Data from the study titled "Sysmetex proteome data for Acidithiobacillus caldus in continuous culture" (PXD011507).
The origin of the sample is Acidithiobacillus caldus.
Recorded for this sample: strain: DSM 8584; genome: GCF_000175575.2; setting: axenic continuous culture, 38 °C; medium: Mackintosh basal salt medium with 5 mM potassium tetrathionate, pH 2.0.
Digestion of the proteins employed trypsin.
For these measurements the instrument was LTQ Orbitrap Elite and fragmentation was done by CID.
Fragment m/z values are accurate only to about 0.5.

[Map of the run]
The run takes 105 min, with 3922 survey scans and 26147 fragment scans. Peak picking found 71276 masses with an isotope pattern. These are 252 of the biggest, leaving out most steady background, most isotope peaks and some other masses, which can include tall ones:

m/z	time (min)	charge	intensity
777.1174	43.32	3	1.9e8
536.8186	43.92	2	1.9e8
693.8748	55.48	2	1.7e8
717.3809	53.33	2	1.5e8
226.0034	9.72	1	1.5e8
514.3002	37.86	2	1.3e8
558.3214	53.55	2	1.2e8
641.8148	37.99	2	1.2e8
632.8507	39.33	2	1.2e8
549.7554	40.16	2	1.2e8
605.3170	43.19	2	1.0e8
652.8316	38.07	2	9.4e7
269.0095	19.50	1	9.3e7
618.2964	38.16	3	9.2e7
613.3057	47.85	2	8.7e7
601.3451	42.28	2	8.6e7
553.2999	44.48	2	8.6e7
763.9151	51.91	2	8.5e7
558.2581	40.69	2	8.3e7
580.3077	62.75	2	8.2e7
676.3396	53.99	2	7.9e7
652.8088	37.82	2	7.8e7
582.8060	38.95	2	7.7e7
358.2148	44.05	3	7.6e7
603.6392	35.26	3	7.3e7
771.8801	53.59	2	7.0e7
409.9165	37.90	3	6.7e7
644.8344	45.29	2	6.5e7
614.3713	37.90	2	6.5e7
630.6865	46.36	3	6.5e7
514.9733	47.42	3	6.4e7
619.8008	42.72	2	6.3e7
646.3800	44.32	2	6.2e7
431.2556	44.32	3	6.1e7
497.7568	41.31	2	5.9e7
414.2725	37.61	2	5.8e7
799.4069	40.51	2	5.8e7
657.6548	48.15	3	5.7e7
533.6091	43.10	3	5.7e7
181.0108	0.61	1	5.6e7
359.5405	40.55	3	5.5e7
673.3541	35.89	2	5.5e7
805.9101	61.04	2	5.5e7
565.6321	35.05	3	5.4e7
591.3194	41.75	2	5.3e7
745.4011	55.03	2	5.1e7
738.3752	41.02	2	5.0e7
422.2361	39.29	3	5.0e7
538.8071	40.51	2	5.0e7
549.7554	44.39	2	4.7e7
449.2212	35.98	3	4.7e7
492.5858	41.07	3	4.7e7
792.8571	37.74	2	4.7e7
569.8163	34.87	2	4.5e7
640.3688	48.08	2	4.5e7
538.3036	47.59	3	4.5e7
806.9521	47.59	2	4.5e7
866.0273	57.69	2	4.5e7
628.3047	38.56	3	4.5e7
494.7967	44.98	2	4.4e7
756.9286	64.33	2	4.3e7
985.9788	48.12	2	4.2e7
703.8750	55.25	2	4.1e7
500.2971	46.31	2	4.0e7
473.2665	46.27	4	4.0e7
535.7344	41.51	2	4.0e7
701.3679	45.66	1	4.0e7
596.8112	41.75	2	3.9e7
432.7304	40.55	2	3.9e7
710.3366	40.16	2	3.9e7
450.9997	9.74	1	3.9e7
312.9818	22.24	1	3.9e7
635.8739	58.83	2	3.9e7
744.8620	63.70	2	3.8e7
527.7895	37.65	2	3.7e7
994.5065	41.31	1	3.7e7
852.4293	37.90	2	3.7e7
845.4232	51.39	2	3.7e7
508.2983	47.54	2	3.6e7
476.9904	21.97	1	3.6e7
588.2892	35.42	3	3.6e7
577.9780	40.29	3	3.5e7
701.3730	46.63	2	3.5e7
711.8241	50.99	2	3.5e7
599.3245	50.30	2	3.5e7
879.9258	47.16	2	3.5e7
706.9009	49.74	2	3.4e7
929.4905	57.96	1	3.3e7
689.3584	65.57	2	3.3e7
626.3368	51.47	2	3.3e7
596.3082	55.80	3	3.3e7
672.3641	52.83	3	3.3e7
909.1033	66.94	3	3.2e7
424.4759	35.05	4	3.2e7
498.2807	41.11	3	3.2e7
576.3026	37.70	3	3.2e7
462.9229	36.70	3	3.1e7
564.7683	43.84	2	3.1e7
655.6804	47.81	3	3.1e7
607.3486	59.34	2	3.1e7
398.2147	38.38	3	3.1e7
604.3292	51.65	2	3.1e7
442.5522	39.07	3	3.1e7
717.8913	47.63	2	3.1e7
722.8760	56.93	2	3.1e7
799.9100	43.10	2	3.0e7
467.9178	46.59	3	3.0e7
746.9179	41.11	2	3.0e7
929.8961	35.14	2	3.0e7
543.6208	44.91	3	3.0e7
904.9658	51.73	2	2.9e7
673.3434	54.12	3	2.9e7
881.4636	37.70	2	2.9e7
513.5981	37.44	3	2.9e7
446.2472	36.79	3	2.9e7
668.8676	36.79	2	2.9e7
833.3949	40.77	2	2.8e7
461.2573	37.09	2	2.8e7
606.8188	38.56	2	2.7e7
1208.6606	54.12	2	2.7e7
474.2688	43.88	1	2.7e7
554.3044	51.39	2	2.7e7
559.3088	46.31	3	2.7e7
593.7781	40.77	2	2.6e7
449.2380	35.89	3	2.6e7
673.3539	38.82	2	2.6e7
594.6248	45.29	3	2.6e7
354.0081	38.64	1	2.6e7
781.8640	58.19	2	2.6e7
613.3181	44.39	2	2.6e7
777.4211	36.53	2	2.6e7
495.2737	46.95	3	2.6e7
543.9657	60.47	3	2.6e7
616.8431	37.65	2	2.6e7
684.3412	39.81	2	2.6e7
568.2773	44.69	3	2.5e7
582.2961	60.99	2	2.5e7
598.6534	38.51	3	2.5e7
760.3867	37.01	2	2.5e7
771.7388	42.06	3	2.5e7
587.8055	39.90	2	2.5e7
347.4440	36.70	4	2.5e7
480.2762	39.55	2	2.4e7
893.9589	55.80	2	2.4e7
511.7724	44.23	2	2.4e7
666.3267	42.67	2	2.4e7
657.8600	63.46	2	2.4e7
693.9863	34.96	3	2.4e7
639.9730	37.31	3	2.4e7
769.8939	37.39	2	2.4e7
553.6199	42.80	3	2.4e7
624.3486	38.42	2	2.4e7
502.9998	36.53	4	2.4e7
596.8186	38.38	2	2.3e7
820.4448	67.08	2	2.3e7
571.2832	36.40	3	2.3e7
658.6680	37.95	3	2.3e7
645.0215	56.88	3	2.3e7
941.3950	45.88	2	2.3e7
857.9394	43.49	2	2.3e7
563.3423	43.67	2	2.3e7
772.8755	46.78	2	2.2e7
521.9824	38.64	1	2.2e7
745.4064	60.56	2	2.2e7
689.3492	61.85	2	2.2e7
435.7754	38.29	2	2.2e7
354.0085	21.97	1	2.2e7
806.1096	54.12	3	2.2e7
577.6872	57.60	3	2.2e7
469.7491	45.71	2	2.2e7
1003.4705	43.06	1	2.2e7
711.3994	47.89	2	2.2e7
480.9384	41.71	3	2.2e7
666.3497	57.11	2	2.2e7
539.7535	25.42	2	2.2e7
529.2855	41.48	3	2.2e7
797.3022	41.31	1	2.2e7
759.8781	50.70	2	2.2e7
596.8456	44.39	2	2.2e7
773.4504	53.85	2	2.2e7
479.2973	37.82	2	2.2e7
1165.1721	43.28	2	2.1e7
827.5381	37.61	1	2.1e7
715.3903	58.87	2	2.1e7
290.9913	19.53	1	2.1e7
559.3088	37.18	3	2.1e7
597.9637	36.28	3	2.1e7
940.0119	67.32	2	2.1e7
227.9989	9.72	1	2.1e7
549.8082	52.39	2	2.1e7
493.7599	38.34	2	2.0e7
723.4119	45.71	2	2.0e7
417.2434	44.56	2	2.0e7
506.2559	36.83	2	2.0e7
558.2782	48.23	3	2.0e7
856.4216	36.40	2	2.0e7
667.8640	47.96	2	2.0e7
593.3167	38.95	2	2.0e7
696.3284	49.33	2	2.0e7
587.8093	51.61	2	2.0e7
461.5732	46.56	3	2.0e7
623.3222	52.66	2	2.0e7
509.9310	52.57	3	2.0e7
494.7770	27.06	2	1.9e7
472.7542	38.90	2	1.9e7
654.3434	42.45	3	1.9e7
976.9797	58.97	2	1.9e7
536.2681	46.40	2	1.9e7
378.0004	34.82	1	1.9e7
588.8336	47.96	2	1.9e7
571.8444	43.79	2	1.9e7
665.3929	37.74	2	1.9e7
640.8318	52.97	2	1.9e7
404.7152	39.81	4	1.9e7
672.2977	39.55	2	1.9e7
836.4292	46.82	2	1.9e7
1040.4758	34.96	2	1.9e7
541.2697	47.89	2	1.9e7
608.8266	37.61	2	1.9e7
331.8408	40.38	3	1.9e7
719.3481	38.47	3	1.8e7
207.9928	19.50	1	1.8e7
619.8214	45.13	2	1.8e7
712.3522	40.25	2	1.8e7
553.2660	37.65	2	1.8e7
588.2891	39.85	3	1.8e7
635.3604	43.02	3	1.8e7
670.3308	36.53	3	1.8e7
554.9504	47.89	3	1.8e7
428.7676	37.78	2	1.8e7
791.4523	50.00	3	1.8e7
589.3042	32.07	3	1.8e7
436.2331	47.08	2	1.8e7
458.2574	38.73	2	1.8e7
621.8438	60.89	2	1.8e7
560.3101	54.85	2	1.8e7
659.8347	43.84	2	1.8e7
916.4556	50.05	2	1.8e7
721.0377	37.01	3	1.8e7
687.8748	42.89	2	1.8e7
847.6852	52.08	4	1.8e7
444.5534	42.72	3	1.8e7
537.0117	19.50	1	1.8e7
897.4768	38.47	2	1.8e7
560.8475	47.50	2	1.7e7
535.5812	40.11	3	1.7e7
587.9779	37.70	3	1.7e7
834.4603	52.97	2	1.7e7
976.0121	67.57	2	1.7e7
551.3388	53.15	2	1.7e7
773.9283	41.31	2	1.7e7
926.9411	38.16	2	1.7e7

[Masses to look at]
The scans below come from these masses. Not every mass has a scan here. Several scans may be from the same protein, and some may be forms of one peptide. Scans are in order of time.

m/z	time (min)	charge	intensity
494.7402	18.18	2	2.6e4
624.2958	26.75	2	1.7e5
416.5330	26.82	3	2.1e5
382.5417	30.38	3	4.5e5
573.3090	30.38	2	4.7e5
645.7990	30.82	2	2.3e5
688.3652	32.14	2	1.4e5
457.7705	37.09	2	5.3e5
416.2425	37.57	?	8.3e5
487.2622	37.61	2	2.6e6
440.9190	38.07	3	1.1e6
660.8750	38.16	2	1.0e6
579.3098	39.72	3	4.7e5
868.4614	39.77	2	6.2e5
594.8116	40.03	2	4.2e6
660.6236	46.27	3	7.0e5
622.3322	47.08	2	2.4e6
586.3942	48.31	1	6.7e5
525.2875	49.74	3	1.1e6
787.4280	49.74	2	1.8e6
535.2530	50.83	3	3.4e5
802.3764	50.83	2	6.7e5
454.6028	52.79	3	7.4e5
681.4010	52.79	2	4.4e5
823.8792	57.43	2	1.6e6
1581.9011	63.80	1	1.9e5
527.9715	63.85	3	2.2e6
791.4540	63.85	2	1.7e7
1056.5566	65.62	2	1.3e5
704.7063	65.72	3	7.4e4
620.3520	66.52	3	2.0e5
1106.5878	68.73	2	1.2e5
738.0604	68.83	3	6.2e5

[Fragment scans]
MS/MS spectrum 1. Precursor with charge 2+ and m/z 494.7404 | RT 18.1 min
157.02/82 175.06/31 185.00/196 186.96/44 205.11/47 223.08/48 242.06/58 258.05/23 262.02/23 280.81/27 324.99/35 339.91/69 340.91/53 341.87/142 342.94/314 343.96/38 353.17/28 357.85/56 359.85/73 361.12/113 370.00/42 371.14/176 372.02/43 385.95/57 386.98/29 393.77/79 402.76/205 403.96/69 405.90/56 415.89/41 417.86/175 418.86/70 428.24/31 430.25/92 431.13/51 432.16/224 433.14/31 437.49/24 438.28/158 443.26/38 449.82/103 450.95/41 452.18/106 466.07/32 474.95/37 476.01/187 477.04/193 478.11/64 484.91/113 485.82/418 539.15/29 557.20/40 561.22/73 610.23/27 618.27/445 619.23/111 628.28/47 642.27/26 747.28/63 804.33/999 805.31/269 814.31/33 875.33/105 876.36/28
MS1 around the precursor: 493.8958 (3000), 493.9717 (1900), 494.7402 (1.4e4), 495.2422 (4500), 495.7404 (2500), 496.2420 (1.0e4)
Annotated peaks: 175.06 -> y1 | 361.12 -> y3 | 432.16 -> y4 | 561.22 -> y5 | 618.27 -> y6 | 747.28 -> y7 | 804.33 -> y8 | 402.76 -> y8(2+) | 875.33 -> y9 | 438.28 -> y9(2+) | 185.00 -> b2 | 242.06 -> b3 | 371.14 -> b4 | 428.24 -> b5 | 557.20 -> b6 | 628.28 -> b7 | 814.31 -> b9 | 353.17 -> b4-H2O | 539.15 -> b6-H2O | 610.23 -> b7-H2O | 157.02 -> y1-H2O or a2 | 485.82 -> p-H2O(2+) | 372.02 -> b4+i | 433.14 -> y4+i | 619.23 -> y6+i | 805.31 -> y8+i | 876.36 -> y9+i
Sequence: LAGEGEAGER [high]
Protein: Chaperone protein DnaJ (BAE30_05965, A0A1E7YX84)

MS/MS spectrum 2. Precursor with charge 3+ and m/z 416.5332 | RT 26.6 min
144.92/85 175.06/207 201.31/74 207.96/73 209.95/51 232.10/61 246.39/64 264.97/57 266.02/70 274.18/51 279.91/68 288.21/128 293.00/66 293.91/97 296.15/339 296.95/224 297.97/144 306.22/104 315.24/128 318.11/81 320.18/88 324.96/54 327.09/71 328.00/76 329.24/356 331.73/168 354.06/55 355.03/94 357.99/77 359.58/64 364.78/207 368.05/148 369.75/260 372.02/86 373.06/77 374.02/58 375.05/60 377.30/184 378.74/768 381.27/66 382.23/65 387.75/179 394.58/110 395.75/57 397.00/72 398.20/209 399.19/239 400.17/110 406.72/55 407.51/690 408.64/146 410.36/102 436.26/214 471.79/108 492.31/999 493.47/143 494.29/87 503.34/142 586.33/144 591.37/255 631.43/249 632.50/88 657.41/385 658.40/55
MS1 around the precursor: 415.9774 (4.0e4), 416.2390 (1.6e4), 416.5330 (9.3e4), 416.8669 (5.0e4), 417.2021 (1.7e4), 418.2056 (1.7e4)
Annotated peaks: 175.06 -> y1 | 306.22 -> y2 | 377.30 -> y3 | 492.31 -> y4 | 591.37 -> y5 | 296.15 -> y5(2+) | 331.73 -> y6(2+) | 586.33 -> b6 | 293.91 -> b6(2+) | 657.41 -> b7 | 329.24 -> b7(2+) | 378.74 -> b8(2+) | 436.26 -> b9(2+) | 471.79 -> b10(2+) | 288.21 -> y2-H2O | 315.24 -> a3 | 493.47 -> y4+i | 658.40 -> b7+i
Sequence: ERGDGAAVDAMR [high]
Protein: Fructose-1,6-bisphosphatase (BAE27_14775, A0A1E7YJ03)

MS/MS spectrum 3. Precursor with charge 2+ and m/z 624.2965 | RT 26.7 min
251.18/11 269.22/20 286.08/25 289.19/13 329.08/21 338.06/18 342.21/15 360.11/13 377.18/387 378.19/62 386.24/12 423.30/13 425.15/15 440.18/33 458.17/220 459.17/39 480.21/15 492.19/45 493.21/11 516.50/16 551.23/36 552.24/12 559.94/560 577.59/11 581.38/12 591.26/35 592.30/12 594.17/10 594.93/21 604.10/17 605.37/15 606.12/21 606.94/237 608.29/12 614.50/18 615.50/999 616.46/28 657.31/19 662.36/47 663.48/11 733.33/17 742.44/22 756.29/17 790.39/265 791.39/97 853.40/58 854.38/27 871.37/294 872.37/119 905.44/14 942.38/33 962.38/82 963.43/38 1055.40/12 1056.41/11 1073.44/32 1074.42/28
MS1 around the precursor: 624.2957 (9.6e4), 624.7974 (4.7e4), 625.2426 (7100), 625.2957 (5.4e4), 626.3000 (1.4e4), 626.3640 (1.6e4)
Same neutral mass as scan 2, at another charge and at about the same time. The peaks in common include scan 2's b7(2+), y3, y4 and y5.
Annotated peaks: 377.18 -> y3 | 492.19 -> y4 | 591.26 -> y5 | 662.36 -> y6 | 790.39 -> y8 | 962.38 -> y10 | 559.94 -> y11(2+) | 286.08 -> b2 | 458.17 -> b4 | 329.08 -> b7(2+) | 871.37 -> b9 | 942.38 -> b10 | 1073.44 -> b11 | 269.22 -> b2-NH3 | 440.18 -> b4-H2O | 853.40 -> b9-H2O | 615.50 -> p-H2O(2+) | 378.19 -> y3+i | 459.17 -> b4+i | 493.21 -> y4+i | 592.30 -> y5+i | 663.48 -> y6+i | 791.39 -> y8+i | 872.37 -> b9+i | 963.43 -> y10+i
Sequence: ERGDGAAVDAMR [high]
Protein: Fructose-1,6-bisphosphatase (BAE27_14775, A0A1E7YJ03)

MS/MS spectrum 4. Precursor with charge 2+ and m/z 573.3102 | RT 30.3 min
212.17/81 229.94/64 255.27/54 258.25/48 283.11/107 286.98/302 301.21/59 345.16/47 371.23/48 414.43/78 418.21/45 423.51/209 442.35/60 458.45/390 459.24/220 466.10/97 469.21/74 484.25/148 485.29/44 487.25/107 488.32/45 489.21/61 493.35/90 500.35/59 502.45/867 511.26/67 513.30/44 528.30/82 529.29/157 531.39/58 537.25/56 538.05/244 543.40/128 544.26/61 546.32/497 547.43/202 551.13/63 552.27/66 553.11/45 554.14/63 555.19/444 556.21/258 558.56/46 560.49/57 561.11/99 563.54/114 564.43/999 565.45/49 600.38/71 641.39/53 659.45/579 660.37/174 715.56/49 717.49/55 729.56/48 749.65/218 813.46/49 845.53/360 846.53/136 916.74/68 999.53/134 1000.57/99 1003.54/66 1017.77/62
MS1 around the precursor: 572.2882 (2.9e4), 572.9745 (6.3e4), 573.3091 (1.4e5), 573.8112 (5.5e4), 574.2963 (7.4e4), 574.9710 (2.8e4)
Annotated peaks: 489.21 -> y4 | 546.32 -> y5 | 659.45 -> y6 | 845.53 -> y7 | 423.51 -> y7(2+) | 1003.54 -> y9 | 502.45 -> y9(2+) | 538.05 -> y10(2+) | 301.21 -> b4 | 487.25 -> b5 | 600.38 -> b6 | 813.46 -> b8 | 999.53 -> b10 | 258.25 -> y2-H2O | 528.30 -> y5-H2O | 641.39 -> y6-H2O | 493.35 -> y9-H2O(2+) | 212.17 -> b3-H2O | 283.11 -> b4-H2O | 469.21 -> b5-H2O | 564.43 -> p-H2O(2+) | 488.32 -> b5+i | 547.43 -> y5+i | 660.37 -> y6+i | 846.53 -> y7+i | 1000.57 -> b10+i
Sequence: AASAWIGRGEK [high]
Protein: Fructose-1,6-bisphosphatase (BAE27_14775, A0A1E7YJ03)

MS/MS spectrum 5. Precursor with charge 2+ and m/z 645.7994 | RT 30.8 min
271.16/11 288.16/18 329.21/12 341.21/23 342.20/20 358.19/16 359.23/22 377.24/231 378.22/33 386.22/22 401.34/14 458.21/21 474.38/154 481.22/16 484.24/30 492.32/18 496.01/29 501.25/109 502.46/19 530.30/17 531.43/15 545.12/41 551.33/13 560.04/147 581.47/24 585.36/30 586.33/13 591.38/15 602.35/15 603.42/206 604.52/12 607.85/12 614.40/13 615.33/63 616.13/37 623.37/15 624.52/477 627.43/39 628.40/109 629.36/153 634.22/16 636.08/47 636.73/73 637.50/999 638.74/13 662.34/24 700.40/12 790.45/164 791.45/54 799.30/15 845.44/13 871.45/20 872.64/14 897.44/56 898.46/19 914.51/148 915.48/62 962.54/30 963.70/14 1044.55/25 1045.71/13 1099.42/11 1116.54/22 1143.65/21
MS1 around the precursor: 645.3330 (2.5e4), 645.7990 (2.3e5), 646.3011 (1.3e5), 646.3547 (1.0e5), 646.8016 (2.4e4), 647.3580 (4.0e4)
Relative to scan 3, the neutral mass is about 43.01 Da heavier. The peaks in common include that scan's y3, y6, y8, y10 and y11(2+). Moved by the same mass: scan 3's b4 to 501.25, b9 to 914.51, b11 to 1116.54.
Annotated peaks: 377.24 -> y3 | 662.34 -> y6 | 790.45 -> y8 | 962.54 -> y10 | 560.04 -> y11(2+) | 386.22 -> b3 | 501.25 -> b4 | 629.36 -> b6 | 914.51 -> b9 | 1116.54 -> b11 | 359.23 -> y3-H2O | 474.38 -> y4-H2O | 484.24 -> b4-NH3 | 897.44 -> b9-NH3 | 378.22 -> y3+i | 791.45 -> y8+i | 898.46 -> b9-NH3+i | 915.48 -> b9+i | 963.70 -> y10+i
Sequence: (carb)-ERGDGAAVDAMR [fairly high]
Protein: Fructose-1,6-bisphosphatase (BAE27_14775, A0A1E7YJ03)

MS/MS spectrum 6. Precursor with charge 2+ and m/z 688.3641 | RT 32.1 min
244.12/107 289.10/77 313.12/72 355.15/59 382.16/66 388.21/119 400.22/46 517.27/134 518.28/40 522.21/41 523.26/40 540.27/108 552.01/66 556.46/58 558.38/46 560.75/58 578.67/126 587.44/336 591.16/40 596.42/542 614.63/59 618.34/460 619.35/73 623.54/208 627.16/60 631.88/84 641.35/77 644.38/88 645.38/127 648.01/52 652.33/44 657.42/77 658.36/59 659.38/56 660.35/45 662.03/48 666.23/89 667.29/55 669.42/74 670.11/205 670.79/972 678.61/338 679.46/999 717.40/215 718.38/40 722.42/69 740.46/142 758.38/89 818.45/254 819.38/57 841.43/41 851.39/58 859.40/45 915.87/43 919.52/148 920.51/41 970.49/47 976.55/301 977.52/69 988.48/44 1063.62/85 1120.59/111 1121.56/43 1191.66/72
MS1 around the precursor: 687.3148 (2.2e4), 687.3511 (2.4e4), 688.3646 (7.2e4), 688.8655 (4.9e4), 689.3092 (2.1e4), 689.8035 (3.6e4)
Annotated peaks: 289.10 -> y2 | 388.21 -> y3 | 517.27 -> y4 | 618.34 -> y5 | 717.40 -> y6 | 818.45 -> y7 | 919.52 -> y8 | 976.55 -> y9 | 1063.62 -> y10 | 1120.59 -> y11 | 1191.66 -> y12 | 596.42 -> y12(2+) | 631.88 -> y13(2+) | 313.12 -> b4 | 400.22 -> b5 | 558.38 -> b7 | 659.38 -> b8 | 758.38 -> b9 | 859.40 -> b10 | 988.48 -> b11 | 587.44 -> y12-H2O(2+) | 382.16 -> b5-H2O | 540.27 -> b7-H2O | 641.35 -> b8-H2O | 740.46 -> b9-H2O | 841.43 -> b10-H2O | 970.49 -> b11-H2O | 679.46 -> p-H2O(2+) | 518.28 -> y4+i | 619.35 -> y5+i | 718.38 -> y6+i | 819.38 -> y7+i | 920.51 -> y8+i | 977.52 -> y9+i | 1121.56 -> y11+i
Sequence: IAAGSGTTVTEVNR [high]
Protein: Signal recognition particle protein (ffh, A0A1E7YLP2)

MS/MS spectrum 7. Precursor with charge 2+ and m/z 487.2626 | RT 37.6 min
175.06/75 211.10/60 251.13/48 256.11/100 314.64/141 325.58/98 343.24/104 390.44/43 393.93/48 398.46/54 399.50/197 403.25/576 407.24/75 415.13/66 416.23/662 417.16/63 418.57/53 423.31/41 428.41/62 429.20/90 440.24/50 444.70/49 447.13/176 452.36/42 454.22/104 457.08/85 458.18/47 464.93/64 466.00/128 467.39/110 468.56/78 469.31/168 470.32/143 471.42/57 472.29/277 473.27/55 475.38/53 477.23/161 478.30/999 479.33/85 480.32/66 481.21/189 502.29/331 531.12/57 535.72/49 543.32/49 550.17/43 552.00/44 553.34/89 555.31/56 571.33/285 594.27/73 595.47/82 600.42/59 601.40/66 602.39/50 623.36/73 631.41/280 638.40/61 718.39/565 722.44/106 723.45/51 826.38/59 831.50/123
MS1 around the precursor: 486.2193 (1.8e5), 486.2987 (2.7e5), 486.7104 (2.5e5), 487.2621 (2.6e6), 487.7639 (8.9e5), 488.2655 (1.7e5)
Annotated peaks: 175.06 -> y1 | 403.25 -> y3 | 502.29 -> y4 | 631.41 -> y5 | 718.39 -> y6 | 831.50 -> y7 | 416.23 -> y7(2+) | 256.11 -> b3 | 343.24 -> b4 | 472.29 -> b5 | 571.33 -> b6 | 454.22 -> b5-H2O | 553.34 -> b6-H2O | 543.32 -> a6 | 478.30 -> p-H2O(2+) | 473.27 -> b5+i
Sequence: AALSEVPMR [high]
Protein: Fructose-1,6-bisphosphatase (BAE27_14775, A0A1E7YJ03)

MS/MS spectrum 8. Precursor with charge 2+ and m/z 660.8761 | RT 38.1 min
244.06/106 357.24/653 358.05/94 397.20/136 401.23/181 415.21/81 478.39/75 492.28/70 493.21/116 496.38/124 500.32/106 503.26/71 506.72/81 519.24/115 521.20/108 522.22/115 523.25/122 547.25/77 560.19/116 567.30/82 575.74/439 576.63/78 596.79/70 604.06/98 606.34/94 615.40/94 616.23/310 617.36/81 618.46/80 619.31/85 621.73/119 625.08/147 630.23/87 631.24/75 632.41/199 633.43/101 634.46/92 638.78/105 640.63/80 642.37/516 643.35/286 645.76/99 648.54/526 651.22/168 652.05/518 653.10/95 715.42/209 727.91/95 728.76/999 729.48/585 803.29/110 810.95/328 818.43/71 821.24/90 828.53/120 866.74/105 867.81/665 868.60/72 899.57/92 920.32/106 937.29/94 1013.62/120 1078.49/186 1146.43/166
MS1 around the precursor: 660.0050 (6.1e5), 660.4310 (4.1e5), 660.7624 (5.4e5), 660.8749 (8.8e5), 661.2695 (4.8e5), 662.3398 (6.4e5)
Annotated peaks: 503.26 -> y4 | 616.23 -> y5 | 715.42 -> y6 | 828.53 -> y7 | 899.57 -> y8 | 575.74 -> y10(2+) | 493.21 -> b5 | 606.34 -> b6 | 818.43 -> b8 | 1146.43 -> b11 | 1013.62 -> y9 or b10-H2O | 652.05 -> p-H2O(2+) | 617.36 -> y5+i
Sequence: LGHNAIVLVNDR [high]
Protein: Beta sliding clamp (BAE27_15090, A0A1E7YIX2)

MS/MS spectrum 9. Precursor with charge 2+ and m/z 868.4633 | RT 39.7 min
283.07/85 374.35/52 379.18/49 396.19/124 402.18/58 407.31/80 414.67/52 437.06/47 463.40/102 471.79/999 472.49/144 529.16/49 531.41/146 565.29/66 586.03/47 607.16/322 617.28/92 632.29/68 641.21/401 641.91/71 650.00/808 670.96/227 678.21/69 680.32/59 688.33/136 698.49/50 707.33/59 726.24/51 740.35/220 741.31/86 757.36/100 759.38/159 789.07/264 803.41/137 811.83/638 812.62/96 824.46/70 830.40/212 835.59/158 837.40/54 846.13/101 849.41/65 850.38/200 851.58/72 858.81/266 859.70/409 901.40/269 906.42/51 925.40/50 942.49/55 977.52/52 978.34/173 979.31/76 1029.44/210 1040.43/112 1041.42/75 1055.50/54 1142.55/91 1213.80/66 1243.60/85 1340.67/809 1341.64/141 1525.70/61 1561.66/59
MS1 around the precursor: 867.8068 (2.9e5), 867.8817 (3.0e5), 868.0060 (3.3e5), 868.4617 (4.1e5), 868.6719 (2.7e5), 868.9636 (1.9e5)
Annotated peaks: 374.35 -> y4 | 617.28 -> y6 | 688.33 -> y7 | 759.38 -> y8 | 830.40 -> y9 | 901.40 -> y10 | 1029.44 -> y11 | 1142.55 -> y12 | 1243.60 -> y13 | 1340.67 -> y14 | 670.96 -> y14(2+) | 1525.70 -> y16 | 811.83 -> y17(2+) | 396.19 -> b4 | 707.33 -> b7 | 835.59 -> b8 | 906.42 -> b9 | 977.52 -> b10 | 1561.66 -> b17 | 379.18 -> b4-NH3 | 859.70 -> p-H2O(2+) | 1341.64 -> y14+i
Sequence: IPGQPTLQAAAANEGAAR [high]
Protein: Heavy metal RND transporter (BAE30_07105, A0A1E7YWT9)

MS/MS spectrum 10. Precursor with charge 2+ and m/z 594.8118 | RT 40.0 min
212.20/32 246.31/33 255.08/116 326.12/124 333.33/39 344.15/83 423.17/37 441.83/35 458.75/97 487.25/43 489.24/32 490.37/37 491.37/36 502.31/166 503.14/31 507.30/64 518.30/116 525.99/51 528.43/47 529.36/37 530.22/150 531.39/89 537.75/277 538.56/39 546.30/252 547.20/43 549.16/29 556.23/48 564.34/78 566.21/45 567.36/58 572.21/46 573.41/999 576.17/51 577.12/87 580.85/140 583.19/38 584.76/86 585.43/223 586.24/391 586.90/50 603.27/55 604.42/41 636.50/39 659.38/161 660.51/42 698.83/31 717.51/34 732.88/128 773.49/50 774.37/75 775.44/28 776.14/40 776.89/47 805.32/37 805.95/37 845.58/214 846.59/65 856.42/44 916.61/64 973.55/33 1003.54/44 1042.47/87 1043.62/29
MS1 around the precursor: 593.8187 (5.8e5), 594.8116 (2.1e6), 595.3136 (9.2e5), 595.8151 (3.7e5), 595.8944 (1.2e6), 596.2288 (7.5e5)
Against scan 4, the neutral mass is about 43.00 Da heavier. Recurring here: that scan's y4, y5, y6, y7, y9 and y10(2+). Shifted by that mass: that scan's b4 to 344.15, b5 to 530.22, b8 to 856.42, b10 to 1042.47.
Annotated peaks: 489.24 -> y4 | 546.30 -> y5 | 659.38 -> y6 | 845.58 -> y7 | 916.61 -> y8 | 458.75 -> y8(2+) | 1003.54 -> y9 | 537.75 -> y10(2+) | 344.15 -> b4 | 530.22 -> b5 | 856.42 -> b8 | 1042.47 -> b10 | 255.08 -> b3-H2O | 326.12 -> b4-H2O | 502.31 -> y9(2+) or a5 | 586.24 -> p-H2O(2+) | 547.20 -> y5+i | 660.51 -> y6+i | 846.59 -> y7+i | 1043.62 -> b10+i
Sequence: (carb)-AASAWIGRGEK [fairly high]
Protein: Fructose-1,6-bisphosphatase (BAE27_14775, A0A1E7YJ03)

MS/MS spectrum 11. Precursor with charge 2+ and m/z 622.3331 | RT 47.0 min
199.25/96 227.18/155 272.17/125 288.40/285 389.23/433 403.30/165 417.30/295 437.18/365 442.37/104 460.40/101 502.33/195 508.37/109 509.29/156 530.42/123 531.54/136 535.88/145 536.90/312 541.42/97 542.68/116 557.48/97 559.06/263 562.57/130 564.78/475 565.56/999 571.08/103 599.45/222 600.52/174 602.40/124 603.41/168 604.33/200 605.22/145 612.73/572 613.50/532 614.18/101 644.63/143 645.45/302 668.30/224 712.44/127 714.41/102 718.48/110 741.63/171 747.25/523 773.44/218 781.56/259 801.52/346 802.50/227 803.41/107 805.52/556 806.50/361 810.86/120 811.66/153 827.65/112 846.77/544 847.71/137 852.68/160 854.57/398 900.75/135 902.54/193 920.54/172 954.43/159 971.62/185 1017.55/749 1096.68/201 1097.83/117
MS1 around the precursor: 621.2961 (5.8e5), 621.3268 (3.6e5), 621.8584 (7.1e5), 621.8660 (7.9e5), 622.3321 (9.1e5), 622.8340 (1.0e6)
Annotated peaks: 288.40 -> y2 | 417.30 -> y3 | 530.42 -> y4 | 645.45 -> y5 | 773.44 -> y6 | 902.54 -> y7 | 1017.55 -> y8 | 509.29 -> y8(2+) | 227.18 -> b2 | 599.45 -> b5 | 714.41 -> b6 | 199.25 -> a2
Sequence: LLDEQDIELR [high]
Protein: Beta sliding clamp (BAE27_15090, A0A1E7YIX2)

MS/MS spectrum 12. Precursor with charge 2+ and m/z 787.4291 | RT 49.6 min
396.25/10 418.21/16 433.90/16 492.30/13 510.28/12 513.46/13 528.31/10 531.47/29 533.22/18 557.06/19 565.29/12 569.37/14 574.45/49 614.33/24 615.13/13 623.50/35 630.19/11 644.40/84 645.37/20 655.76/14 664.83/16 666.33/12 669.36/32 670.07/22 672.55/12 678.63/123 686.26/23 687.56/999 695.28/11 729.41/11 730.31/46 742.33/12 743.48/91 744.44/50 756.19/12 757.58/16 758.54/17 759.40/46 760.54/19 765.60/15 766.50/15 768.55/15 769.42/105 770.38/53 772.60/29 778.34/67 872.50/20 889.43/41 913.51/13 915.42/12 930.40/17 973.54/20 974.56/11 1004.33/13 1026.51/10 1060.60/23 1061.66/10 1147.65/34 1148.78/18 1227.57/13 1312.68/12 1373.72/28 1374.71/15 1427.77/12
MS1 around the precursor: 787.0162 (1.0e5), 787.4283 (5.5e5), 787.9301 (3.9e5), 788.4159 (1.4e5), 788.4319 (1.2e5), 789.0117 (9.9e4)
Annotated peaks: 644.40 -> y5 | 759.40 -> y6 | 872.50 -> y7 | 973.54 -> y8 | 1060.60 -> y9 | 1147.65 -> y10 | 574.45 -> y10(2+) | 1373.72 -> y12 | 687.56 -> y12(2+) | 678.63 -> y12-H2O(2+) | 778.34 -> p-H2O(2+) | 645.37 -> y5+i | 760.54 -> y6+i | 974.56 -> y8+i | 1061.66 -> y9+i | 1148.78 -> y10+i | 1374.71 -> y12+i
Sequence: SLPESSTLDILRDK [high]
Protein: Beta sliding clamp (BAE27_15090, A0A1E7YIX2)

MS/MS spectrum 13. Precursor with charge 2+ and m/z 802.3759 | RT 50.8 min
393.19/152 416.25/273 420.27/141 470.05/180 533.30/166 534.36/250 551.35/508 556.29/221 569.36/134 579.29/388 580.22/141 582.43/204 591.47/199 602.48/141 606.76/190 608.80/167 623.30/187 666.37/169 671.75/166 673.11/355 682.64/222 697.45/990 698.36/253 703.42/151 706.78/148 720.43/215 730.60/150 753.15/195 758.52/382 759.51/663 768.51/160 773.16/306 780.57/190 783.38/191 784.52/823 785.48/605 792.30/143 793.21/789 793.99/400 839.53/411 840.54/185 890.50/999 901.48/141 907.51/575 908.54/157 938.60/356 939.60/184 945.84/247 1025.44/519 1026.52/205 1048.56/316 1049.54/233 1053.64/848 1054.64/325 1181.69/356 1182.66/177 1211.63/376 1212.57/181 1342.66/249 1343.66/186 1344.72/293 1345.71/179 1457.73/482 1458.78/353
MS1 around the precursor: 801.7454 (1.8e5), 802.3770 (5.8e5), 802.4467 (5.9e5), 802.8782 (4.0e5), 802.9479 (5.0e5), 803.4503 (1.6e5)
Annotated peaks: 393.19 -> y3 | 556.29 -> y4 | 703.42 -> y5 | 1025.44 -> y9 | 1181.69 -> y10 | 591.47 -> y10(2+) | 730.60 -> y12(2+) | 579.29 -> b5 | 901.48 -> b9 | 1048.56 -> b10 | 1211.63 -> b11 | 1342.66 -> b12 | 1457.73 -> b13 | 551.35 -> a5 | 793.21 -> p-H2O(2+) | 580.22 -> b5+i | 1026.52 -> y9+i | 1049.54 -> b10+i | 1182.66 -> y10+i | 1212.57 -> b11+i | 1343.66 -> b12+i | 1458.78 -> b13+i
Sequence: GSMFRPGPAFYMDK [high]
Protein: Fructose-1,6-bisphosphatase (BAE27_14775, A0A1E7YJ03)

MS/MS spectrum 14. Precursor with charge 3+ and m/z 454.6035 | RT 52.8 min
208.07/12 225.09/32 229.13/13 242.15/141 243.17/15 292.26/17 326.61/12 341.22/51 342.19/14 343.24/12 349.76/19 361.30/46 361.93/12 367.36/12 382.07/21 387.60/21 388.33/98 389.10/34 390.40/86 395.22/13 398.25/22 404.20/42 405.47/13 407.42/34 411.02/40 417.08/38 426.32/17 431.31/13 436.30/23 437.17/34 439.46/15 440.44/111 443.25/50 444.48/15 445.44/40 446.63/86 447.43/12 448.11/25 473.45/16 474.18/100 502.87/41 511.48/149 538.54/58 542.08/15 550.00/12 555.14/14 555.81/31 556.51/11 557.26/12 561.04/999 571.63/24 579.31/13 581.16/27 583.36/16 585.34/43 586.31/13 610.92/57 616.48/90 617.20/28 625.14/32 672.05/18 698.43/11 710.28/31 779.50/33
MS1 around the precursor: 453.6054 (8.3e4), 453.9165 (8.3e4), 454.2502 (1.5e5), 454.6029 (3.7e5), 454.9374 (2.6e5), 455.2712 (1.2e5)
Annotated peaks: 446.63 -> y8(2+) | 511.48 -> y9(2+) | 561.04 -> y10(2+) | 242.15 -> b2 | 341.22 -> b3 | 390.40 -> y7(2+) or b7(2+)
Sequence: LQVEIPVHLSAR [high]
Protein: Chaperone protein DnaJ (BAE30_05965, A0A1E7YX84)

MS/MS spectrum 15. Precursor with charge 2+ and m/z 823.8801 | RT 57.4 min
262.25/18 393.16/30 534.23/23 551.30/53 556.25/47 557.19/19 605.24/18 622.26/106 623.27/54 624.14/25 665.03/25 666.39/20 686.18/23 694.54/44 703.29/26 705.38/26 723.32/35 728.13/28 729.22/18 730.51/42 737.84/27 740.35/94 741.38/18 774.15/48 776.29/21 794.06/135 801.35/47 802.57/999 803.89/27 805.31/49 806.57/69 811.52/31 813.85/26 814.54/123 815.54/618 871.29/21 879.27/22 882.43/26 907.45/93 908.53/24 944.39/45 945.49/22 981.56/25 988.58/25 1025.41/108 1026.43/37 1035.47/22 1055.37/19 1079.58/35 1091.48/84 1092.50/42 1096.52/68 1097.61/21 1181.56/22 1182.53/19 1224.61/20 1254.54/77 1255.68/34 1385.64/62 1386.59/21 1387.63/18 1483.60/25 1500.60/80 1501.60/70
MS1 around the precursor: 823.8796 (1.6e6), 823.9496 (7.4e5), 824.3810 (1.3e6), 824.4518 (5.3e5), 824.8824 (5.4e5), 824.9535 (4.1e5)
Relative to scan 13, this peptide measures about 43.01 Da heavier. The peaks in common include that scan's y3, y4, y5, y9, y10 and y12(2+). Shifted by that mass: scan 13's b5 to 622.26, b9 to 944.39, b10 to 1091.48, b11 to 1254.54, b12 to 1385.64.
Annotated peaks: 262.25 -> y2 | 393.16 -> y3 | 556.25 -> y4 | 703.29 -> y5 | 871.29 -> y7 | 1025.41 -> y9 | 1181.56 -> y10 | 730.51 -> y12(2+) | 622.26 -> b5 | 776.29 -> b7 | 944.39 -> b9 | 1091.48 -> b10 | 1254.54 -> b11 | 1385.64 -> b12 | 1500.60 -> b13 | 686.18 -> y5-NH3 | 605.24 -> b5-NH3 | 1483.60 -> b13-NH3 | 814.54 -> p-H2O(2+) | 557.19 -> y4+i | 623.27 -> b5+i | 945.49 -> b9+i | 1026.43 -> y9+i | 1092.50 -> b10+i | 1182.53 -> y10+i | 1255.68 -> b11+i | 1386.59 -> b12+i | 1501.60 -> b13+i
Sequence: (carb)-GSMFRPGPAFYMDK [fairly high]
Protein: Fructose-1,6-bisphosphatase (BAE27_14775, A0A1E7YJ03)

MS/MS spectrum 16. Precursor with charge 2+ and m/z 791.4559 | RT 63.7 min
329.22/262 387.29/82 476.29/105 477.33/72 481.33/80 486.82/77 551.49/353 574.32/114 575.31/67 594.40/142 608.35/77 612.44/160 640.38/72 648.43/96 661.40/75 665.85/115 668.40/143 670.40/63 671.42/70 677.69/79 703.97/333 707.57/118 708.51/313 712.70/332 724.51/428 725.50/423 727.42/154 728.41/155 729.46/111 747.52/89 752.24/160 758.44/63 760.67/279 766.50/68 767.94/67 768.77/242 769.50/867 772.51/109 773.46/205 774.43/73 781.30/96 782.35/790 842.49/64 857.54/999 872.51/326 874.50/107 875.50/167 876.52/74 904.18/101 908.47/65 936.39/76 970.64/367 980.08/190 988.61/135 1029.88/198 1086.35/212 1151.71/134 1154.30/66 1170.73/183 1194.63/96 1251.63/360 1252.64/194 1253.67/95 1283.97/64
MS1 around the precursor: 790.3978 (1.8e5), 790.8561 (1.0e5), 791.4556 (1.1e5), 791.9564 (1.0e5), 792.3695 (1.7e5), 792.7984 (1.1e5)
Annotated peaks: 661.40 -> y6 | 857.54 -> y8 | 970.64 -> y9 | 1170.73 -> y11 | 612.44 -> b6 | 1151.71 -> b11 | 481.33 -> b5-H2O | 594.40 -> b6-H2O | 707.57 -> b7-H2O | 708.51 -> b7-NH3 | 782.35 -> p-H2O(2+)
Sequence: NLALSLLPVTENAAR [high]
Protein: Fructose-1,6-bisphosphatase (BAE27_14775, A0A1E7YJ03)

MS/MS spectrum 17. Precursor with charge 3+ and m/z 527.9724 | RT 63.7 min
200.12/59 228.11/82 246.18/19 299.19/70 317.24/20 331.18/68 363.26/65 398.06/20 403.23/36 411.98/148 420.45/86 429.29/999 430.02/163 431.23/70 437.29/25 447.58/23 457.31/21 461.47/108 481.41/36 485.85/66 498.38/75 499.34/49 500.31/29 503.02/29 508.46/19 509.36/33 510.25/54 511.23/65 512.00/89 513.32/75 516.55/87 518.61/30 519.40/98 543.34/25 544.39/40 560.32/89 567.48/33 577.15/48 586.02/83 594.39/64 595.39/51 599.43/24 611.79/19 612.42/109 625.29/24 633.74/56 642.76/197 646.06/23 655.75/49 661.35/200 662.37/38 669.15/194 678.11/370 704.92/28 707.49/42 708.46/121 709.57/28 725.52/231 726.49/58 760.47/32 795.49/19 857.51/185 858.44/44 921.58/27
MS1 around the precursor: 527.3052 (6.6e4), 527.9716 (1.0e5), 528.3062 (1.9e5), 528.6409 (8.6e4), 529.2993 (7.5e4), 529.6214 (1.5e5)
The same neutral mass as scan 16, at another charge and at about the same time. The peaks in common include that scan's b6, y6 and y8.
Annotated peaks: 246.18 -> y2 | 317.24 -> y3 | 560.32 -> y5 | 661.35 -> y6 | 760.47 -> y7 | 857.51 -> y8 | 429.29 -> y8(2+) | 485.85 -> y9(2+) | 586.02 -> y11(2+) | 642.76 -> y12(2+) | 678.11 -> y13(2+) | 228.11 -> b2 | 612.42 -> b6 | 725.52 -> b7 | 363.26 -> b7(2+) | 411.98 -> b8(2+) | 921.58 -> b9 | 461.47 -> b9(2+) | 512.00 -> b10(2+) | 420.45 -> y8-H2O(2+) | 594.39 -> b6-H2O | 707.49 -> b7-H2O | 708.46 -> b7-NH3 | 200.12 -> a2 | 669.15 -> b13(2+) or y13-H2O(2+) | 662.37 -> y6+i | 709.57 -> b7-NH3+i | 726.49 -> b7+i | 858.44 -> y8+i
Sequence: NLALSLLPVTENAAR [high]
Protein: Fructose-1,6-bisphosphatase (BAE27_14775, A0A1E7YJ03)

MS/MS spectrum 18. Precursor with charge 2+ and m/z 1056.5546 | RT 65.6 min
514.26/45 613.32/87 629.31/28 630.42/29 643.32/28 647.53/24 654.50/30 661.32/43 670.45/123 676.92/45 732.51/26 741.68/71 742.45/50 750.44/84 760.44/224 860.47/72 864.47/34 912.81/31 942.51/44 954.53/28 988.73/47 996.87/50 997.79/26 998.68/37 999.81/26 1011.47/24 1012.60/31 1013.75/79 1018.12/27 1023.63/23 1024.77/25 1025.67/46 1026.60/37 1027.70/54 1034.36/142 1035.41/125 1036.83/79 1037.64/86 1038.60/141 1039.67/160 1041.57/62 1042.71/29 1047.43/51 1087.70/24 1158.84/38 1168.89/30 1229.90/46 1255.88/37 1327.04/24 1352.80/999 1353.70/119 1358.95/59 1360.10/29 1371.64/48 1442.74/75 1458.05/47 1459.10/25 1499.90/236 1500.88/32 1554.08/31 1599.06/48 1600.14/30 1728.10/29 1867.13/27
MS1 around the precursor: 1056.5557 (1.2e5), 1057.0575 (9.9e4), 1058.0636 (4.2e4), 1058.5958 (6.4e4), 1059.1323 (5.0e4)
Annotated peaks: 670.45 -> y6 | 1255.88 -> y12 | 1352.80 -> y13 | 676.92 -> y13(2+) | 1499.90 -> y14 | 750.44 -> y14(2+) | 1599.06 -> y15 | 1728.10 -> y16 | 864.47 -> y16(2+) | 942.51 -> y18(2+) | 514.26 -> b5 | 613.32 -> b6 | 760.44 -> b7 | 1371.64 -> b13 | 1442.74 -> b14 | 1041.57 -> b10-H2O | 732.51 -> a7 | 1042.71 -> b10-H2O+i | 1500.88 -> y14+i | 1600.14 -> y15+i
Sequence: DIGVEVFPSDPSQAPLTIAR [high]
Protein: Signal recognition particle protein (ffh, A0A1E7YLP2)

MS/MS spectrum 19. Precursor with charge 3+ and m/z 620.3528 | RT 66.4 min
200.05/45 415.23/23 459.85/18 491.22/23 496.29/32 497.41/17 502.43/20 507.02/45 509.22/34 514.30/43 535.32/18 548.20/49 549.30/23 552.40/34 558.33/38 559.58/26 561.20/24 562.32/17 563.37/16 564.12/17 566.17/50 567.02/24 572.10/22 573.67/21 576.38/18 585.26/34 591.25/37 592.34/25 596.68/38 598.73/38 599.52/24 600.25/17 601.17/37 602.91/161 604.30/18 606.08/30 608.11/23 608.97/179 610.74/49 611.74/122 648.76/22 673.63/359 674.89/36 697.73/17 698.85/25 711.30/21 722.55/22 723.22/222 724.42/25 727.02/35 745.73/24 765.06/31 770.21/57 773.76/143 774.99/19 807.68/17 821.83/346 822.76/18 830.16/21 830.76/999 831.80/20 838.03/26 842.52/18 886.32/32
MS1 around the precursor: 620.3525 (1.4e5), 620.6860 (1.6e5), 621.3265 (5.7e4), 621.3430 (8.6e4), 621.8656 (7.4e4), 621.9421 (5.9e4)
Annotated peaks: 673.63 -> y12(2+) | 723.22 -> y13(2+) | 773.76 -> y14(2+) | 830.76 -> y15(2+) | 200.05 -> b2 | 514.30 -> b5 | 496.29 -> b5-H2O | 821.83 -> y15-H2O(2+) or y15-NH3(2+)
Sequence: AQNTVLTTALETLTARR [fairly high]
Protein: Heavy metal RND transporter (BAE30_07105, A0A1E7YWT9)

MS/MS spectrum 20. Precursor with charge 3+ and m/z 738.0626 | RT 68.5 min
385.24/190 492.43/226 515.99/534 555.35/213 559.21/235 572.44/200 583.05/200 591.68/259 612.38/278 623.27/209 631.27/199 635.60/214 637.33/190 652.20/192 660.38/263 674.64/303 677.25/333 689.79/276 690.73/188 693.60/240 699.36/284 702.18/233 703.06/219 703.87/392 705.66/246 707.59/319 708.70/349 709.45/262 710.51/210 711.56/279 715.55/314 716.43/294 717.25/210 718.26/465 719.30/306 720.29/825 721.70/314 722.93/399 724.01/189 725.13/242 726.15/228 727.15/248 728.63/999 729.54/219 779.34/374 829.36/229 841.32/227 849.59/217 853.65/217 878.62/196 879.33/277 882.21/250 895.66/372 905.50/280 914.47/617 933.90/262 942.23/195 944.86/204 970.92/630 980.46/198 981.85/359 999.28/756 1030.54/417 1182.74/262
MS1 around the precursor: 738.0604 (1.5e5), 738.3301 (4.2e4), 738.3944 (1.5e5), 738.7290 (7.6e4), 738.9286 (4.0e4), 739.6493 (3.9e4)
Annotated peaks: 385.24 -> y3 | 555.35 -> y5 | 1030.54 -> y9 | 515.99 -> y9(2+) | 637.33 -> y11(2+) | 933.90 -> y17(2+) | 623.27 -> y17(3+) | 1182.74 -> b11 | 591.68 -> b11(2+) | 914.47 -> b17(2+) | 970.92 -> b18(2+) | 583.05 -> b11-H2O(2+) | 572.44 -> y10(2+) or b5-H2O | 829.36 -> b15(2+) or y7-NH3
Sequence: MTLPFAHAAELPSYQGILPR [fairly high]
Protein: Beta sliding clamp (BAE27_15090, A0A1E7YIX2)

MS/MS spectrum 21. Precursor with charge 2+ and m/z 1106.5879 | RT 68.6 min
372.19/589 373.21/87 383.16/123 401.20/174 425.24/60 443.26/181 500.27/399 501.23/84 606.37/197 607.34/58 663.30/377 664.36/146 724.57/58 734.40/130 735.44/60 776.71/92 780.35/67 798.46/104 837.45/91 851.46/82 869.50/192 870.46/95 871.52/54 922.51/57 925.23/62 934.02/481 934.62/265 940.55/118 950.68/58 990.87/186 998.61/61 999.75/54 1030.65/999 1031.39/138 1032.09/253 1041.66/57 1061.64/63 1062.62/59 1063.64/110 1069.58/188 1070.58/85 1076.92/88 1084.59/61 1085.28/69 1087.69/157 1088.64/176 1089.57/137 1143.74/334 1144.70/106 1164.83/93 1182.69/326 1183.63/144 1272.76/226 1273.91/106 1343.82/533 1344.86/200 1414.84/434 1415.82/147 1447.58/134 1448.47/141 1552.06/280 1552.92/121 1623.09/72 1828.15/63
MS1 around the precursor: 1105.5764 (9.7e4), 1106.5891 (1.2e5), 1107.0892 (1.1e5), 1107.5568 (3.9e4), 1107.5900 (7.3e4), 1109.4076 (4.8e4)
The same neutral mass as scan 20, in a different charge state and at about the same time. Shared peaks include scan 20's b11, y9 and y17(2+).
Annotated peaks: 1030.65 -> y9 | 1143.74 -> y10 | 1272.76 -> y11 | 1343.82 -> y12 | 1414.84 -> y13 | 1552.06 -> y14 | 776.71 -> y14(2+) | 1623.09 -> y15 | 934.02 -> y17(2+) | 990.87 -> y18(2+) | 443.26 -> b4 | 798.46 -> b7 | 869.50 -> b8 | 940.55 -> b9 | 1069.58 -> b10 | 1182.69 -> b11 | 1828.15 -> b17 | 925.23 -> y17-H2O(2+) | 1032.09 -> y19-H2O(2+) | 425.24 -> b4-H2O | 780.35 -> b7-H2O | 851.46 -> b8-H2O | 922.51 -> b9-H2O | 870.46 -> b8+i | 1070.58 -> b10+i | 1144.70 -> y10+i | 1183.63 -> b11+i | 1273.91 -> y11+i | 1344.86 -> y12+i | 1415.82 -> y13+i | 1552.92 -> y14+i
Sequence: MTLPFAHAAELPSYQGILPR [high]
Protein: Beta sliding clamp (BAE27_15090, A0A1E7YIX2)

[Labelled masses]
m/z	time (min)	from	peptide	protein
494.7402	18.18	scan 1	LAGEGEAGER	Chaperone protein DnaJ (A0A1E7YX84)
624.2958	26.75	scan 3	ERGDGAAVDAMR	Fructose-1,6-bisphosphatase (A0A1E7YJ03)
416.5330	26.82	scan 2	ERGDGAAVDAMR	Fructose-1,6-bisphosphatase (A0A1E7YJ03)
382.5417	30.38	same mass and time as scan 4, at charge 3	AASAWIGRGEK	Fructose-1,6-bisphosphatase (A0A1E7YJ03)
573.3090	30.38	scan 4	AASAWIGRGEK	Fructose-1,6-bisphosphatase (A0A1E7YJ03)
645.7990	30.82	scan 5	(carb)-ERGDGAAVDAMR	Fructose-1,6-bisphosphatase (A0A1E7YJ03)
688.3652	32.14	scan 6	IAAGSGTTVTEVNR	ffh
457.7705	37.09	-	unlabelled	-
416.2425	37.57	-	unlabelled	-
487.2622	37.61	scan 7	AALSEVPMR	Fructose-1,6-bisphosphatase (A0A1E7YJ03)
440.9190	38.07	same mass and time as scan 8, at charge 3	LGHNAIVLVNDR	Beta sliding clamp (A0A1E7YIX2)
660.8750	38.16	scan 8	LGHNAIVLVNDR	Beta sliding clamp (A0A1E7YIX2)
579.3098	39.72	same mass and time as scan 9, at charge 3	IPGQPTLQAAAANEGAAR	Heavy metal RND transporter (A0A1E7YWT9)
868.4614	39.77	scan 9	IPGQPTLQAAAANEGAAR	Heavy metal RND transporter (A0A1E7YWT9)
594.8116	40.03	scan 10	(carb)-AASAWIGRGEK	Fructose-1,6-bisphosphatase (A0A1E7YJ03)
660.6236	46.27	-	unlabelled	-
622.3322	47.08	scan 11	LLDEQDIELR	Beta sliding clamp (A0A1E7YIX2)
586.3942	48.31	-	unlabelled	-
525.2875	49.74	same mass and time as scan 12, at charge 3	SLPESSTLDILRDK	Beta sliding clamp (A0A1E7YIX2)
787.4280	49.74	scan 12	SLPESSTLDILRDK	Beta sliding clamp (A0A1E7YIX2)
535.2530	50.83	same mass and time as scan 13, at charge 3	GSMFRPGPAFYMDK	Fructose-1,6-bisphosphatase (A0A1E7YJ03)
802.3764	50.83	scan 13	GSMFRPGPAFYMDK	Fructose-1,6-bisphosphatase (A0A1E7YJ03)
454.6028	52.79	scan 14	LQVEIPVHLSAR	Chaperone protein DnaJ (A0A1E7YX84)
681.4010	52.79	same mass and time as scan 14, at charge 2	LQVEIPVHLSAR	Chaperone protein DnaJ (A0A1E7YX84)
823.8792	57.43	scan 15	(carb)-GSMFRPGPAFYMDK	Fructose-1,6-bisphosphatase (A0A1E7YJ03)
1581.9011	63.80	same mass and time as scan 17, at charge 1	NLALSLLPVTENAAR	Fructose-1,6-bisphosphatase (A0A1E7YJ03)
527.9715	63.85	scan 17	NLALSLLPVTENAAR	Fructose-1,6-bisphosphatase (A0A1E7YJ03)
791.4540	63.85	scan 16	NLALSLLPVTENAAR	Fructose-1,6-bisphosphatase (A0A1E7YJ03)
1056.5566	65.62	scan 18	DIGVEVFPSDPSQAPLTIAR	ffh
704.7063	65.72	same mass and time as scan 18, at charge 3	DIGVEVFPSDPSQAPLTIAR	ffh
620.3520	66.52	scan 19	AQNTVLTTALETLTARR	Heavy metal RND transporter (A0A1E7YWT9)
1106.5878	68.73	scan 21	MTLPFAHAAELPSYQGILPR	Beta sliding clamp (A0A1E7YIX2)
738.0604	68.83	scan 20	MTLPFAHAAELPSYQGILPR	Beta sliding clamp (A0A1E7YIX2)

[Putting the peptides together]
- Scans 1 and 14: 2 peptides of Chaperone protein DnaJ (BAE30_05965, A0A1E7YX84). These scans cover residues 218-227 and 315-326 of its 363 residues.
- Scans 2, 3, 4, 5, 7, 10, 13, 15, 16 and 17: 5 peptides of Fructose-1,6-bisphosphatase (BAE27_14775, A0A1E7YJ03). These scans cover residues 6-52 and 112-125 of its 315 residues.
- Scans 6 and 18: 2 peptides of Signal recognition particle protein (ffh, A0A1E7YLP2). These scans cover residues 154-173 and 404-417 of its 458 residues.
- Scans 8, 11, 12, 20 and 21: 4 peptides of Beta sliding clamp (BAE27_15090, A0A1E7YIX2). These scans cover residues 80-93, 179-198 and 207-228 of its 365 residues.
- Scans 9 and 19: 2 peptides of Heavy metal RND transporter (BAE30_07105, A0A1E7YWT9). These scans cover residues 251-268 and 394-410 of its 431 residues.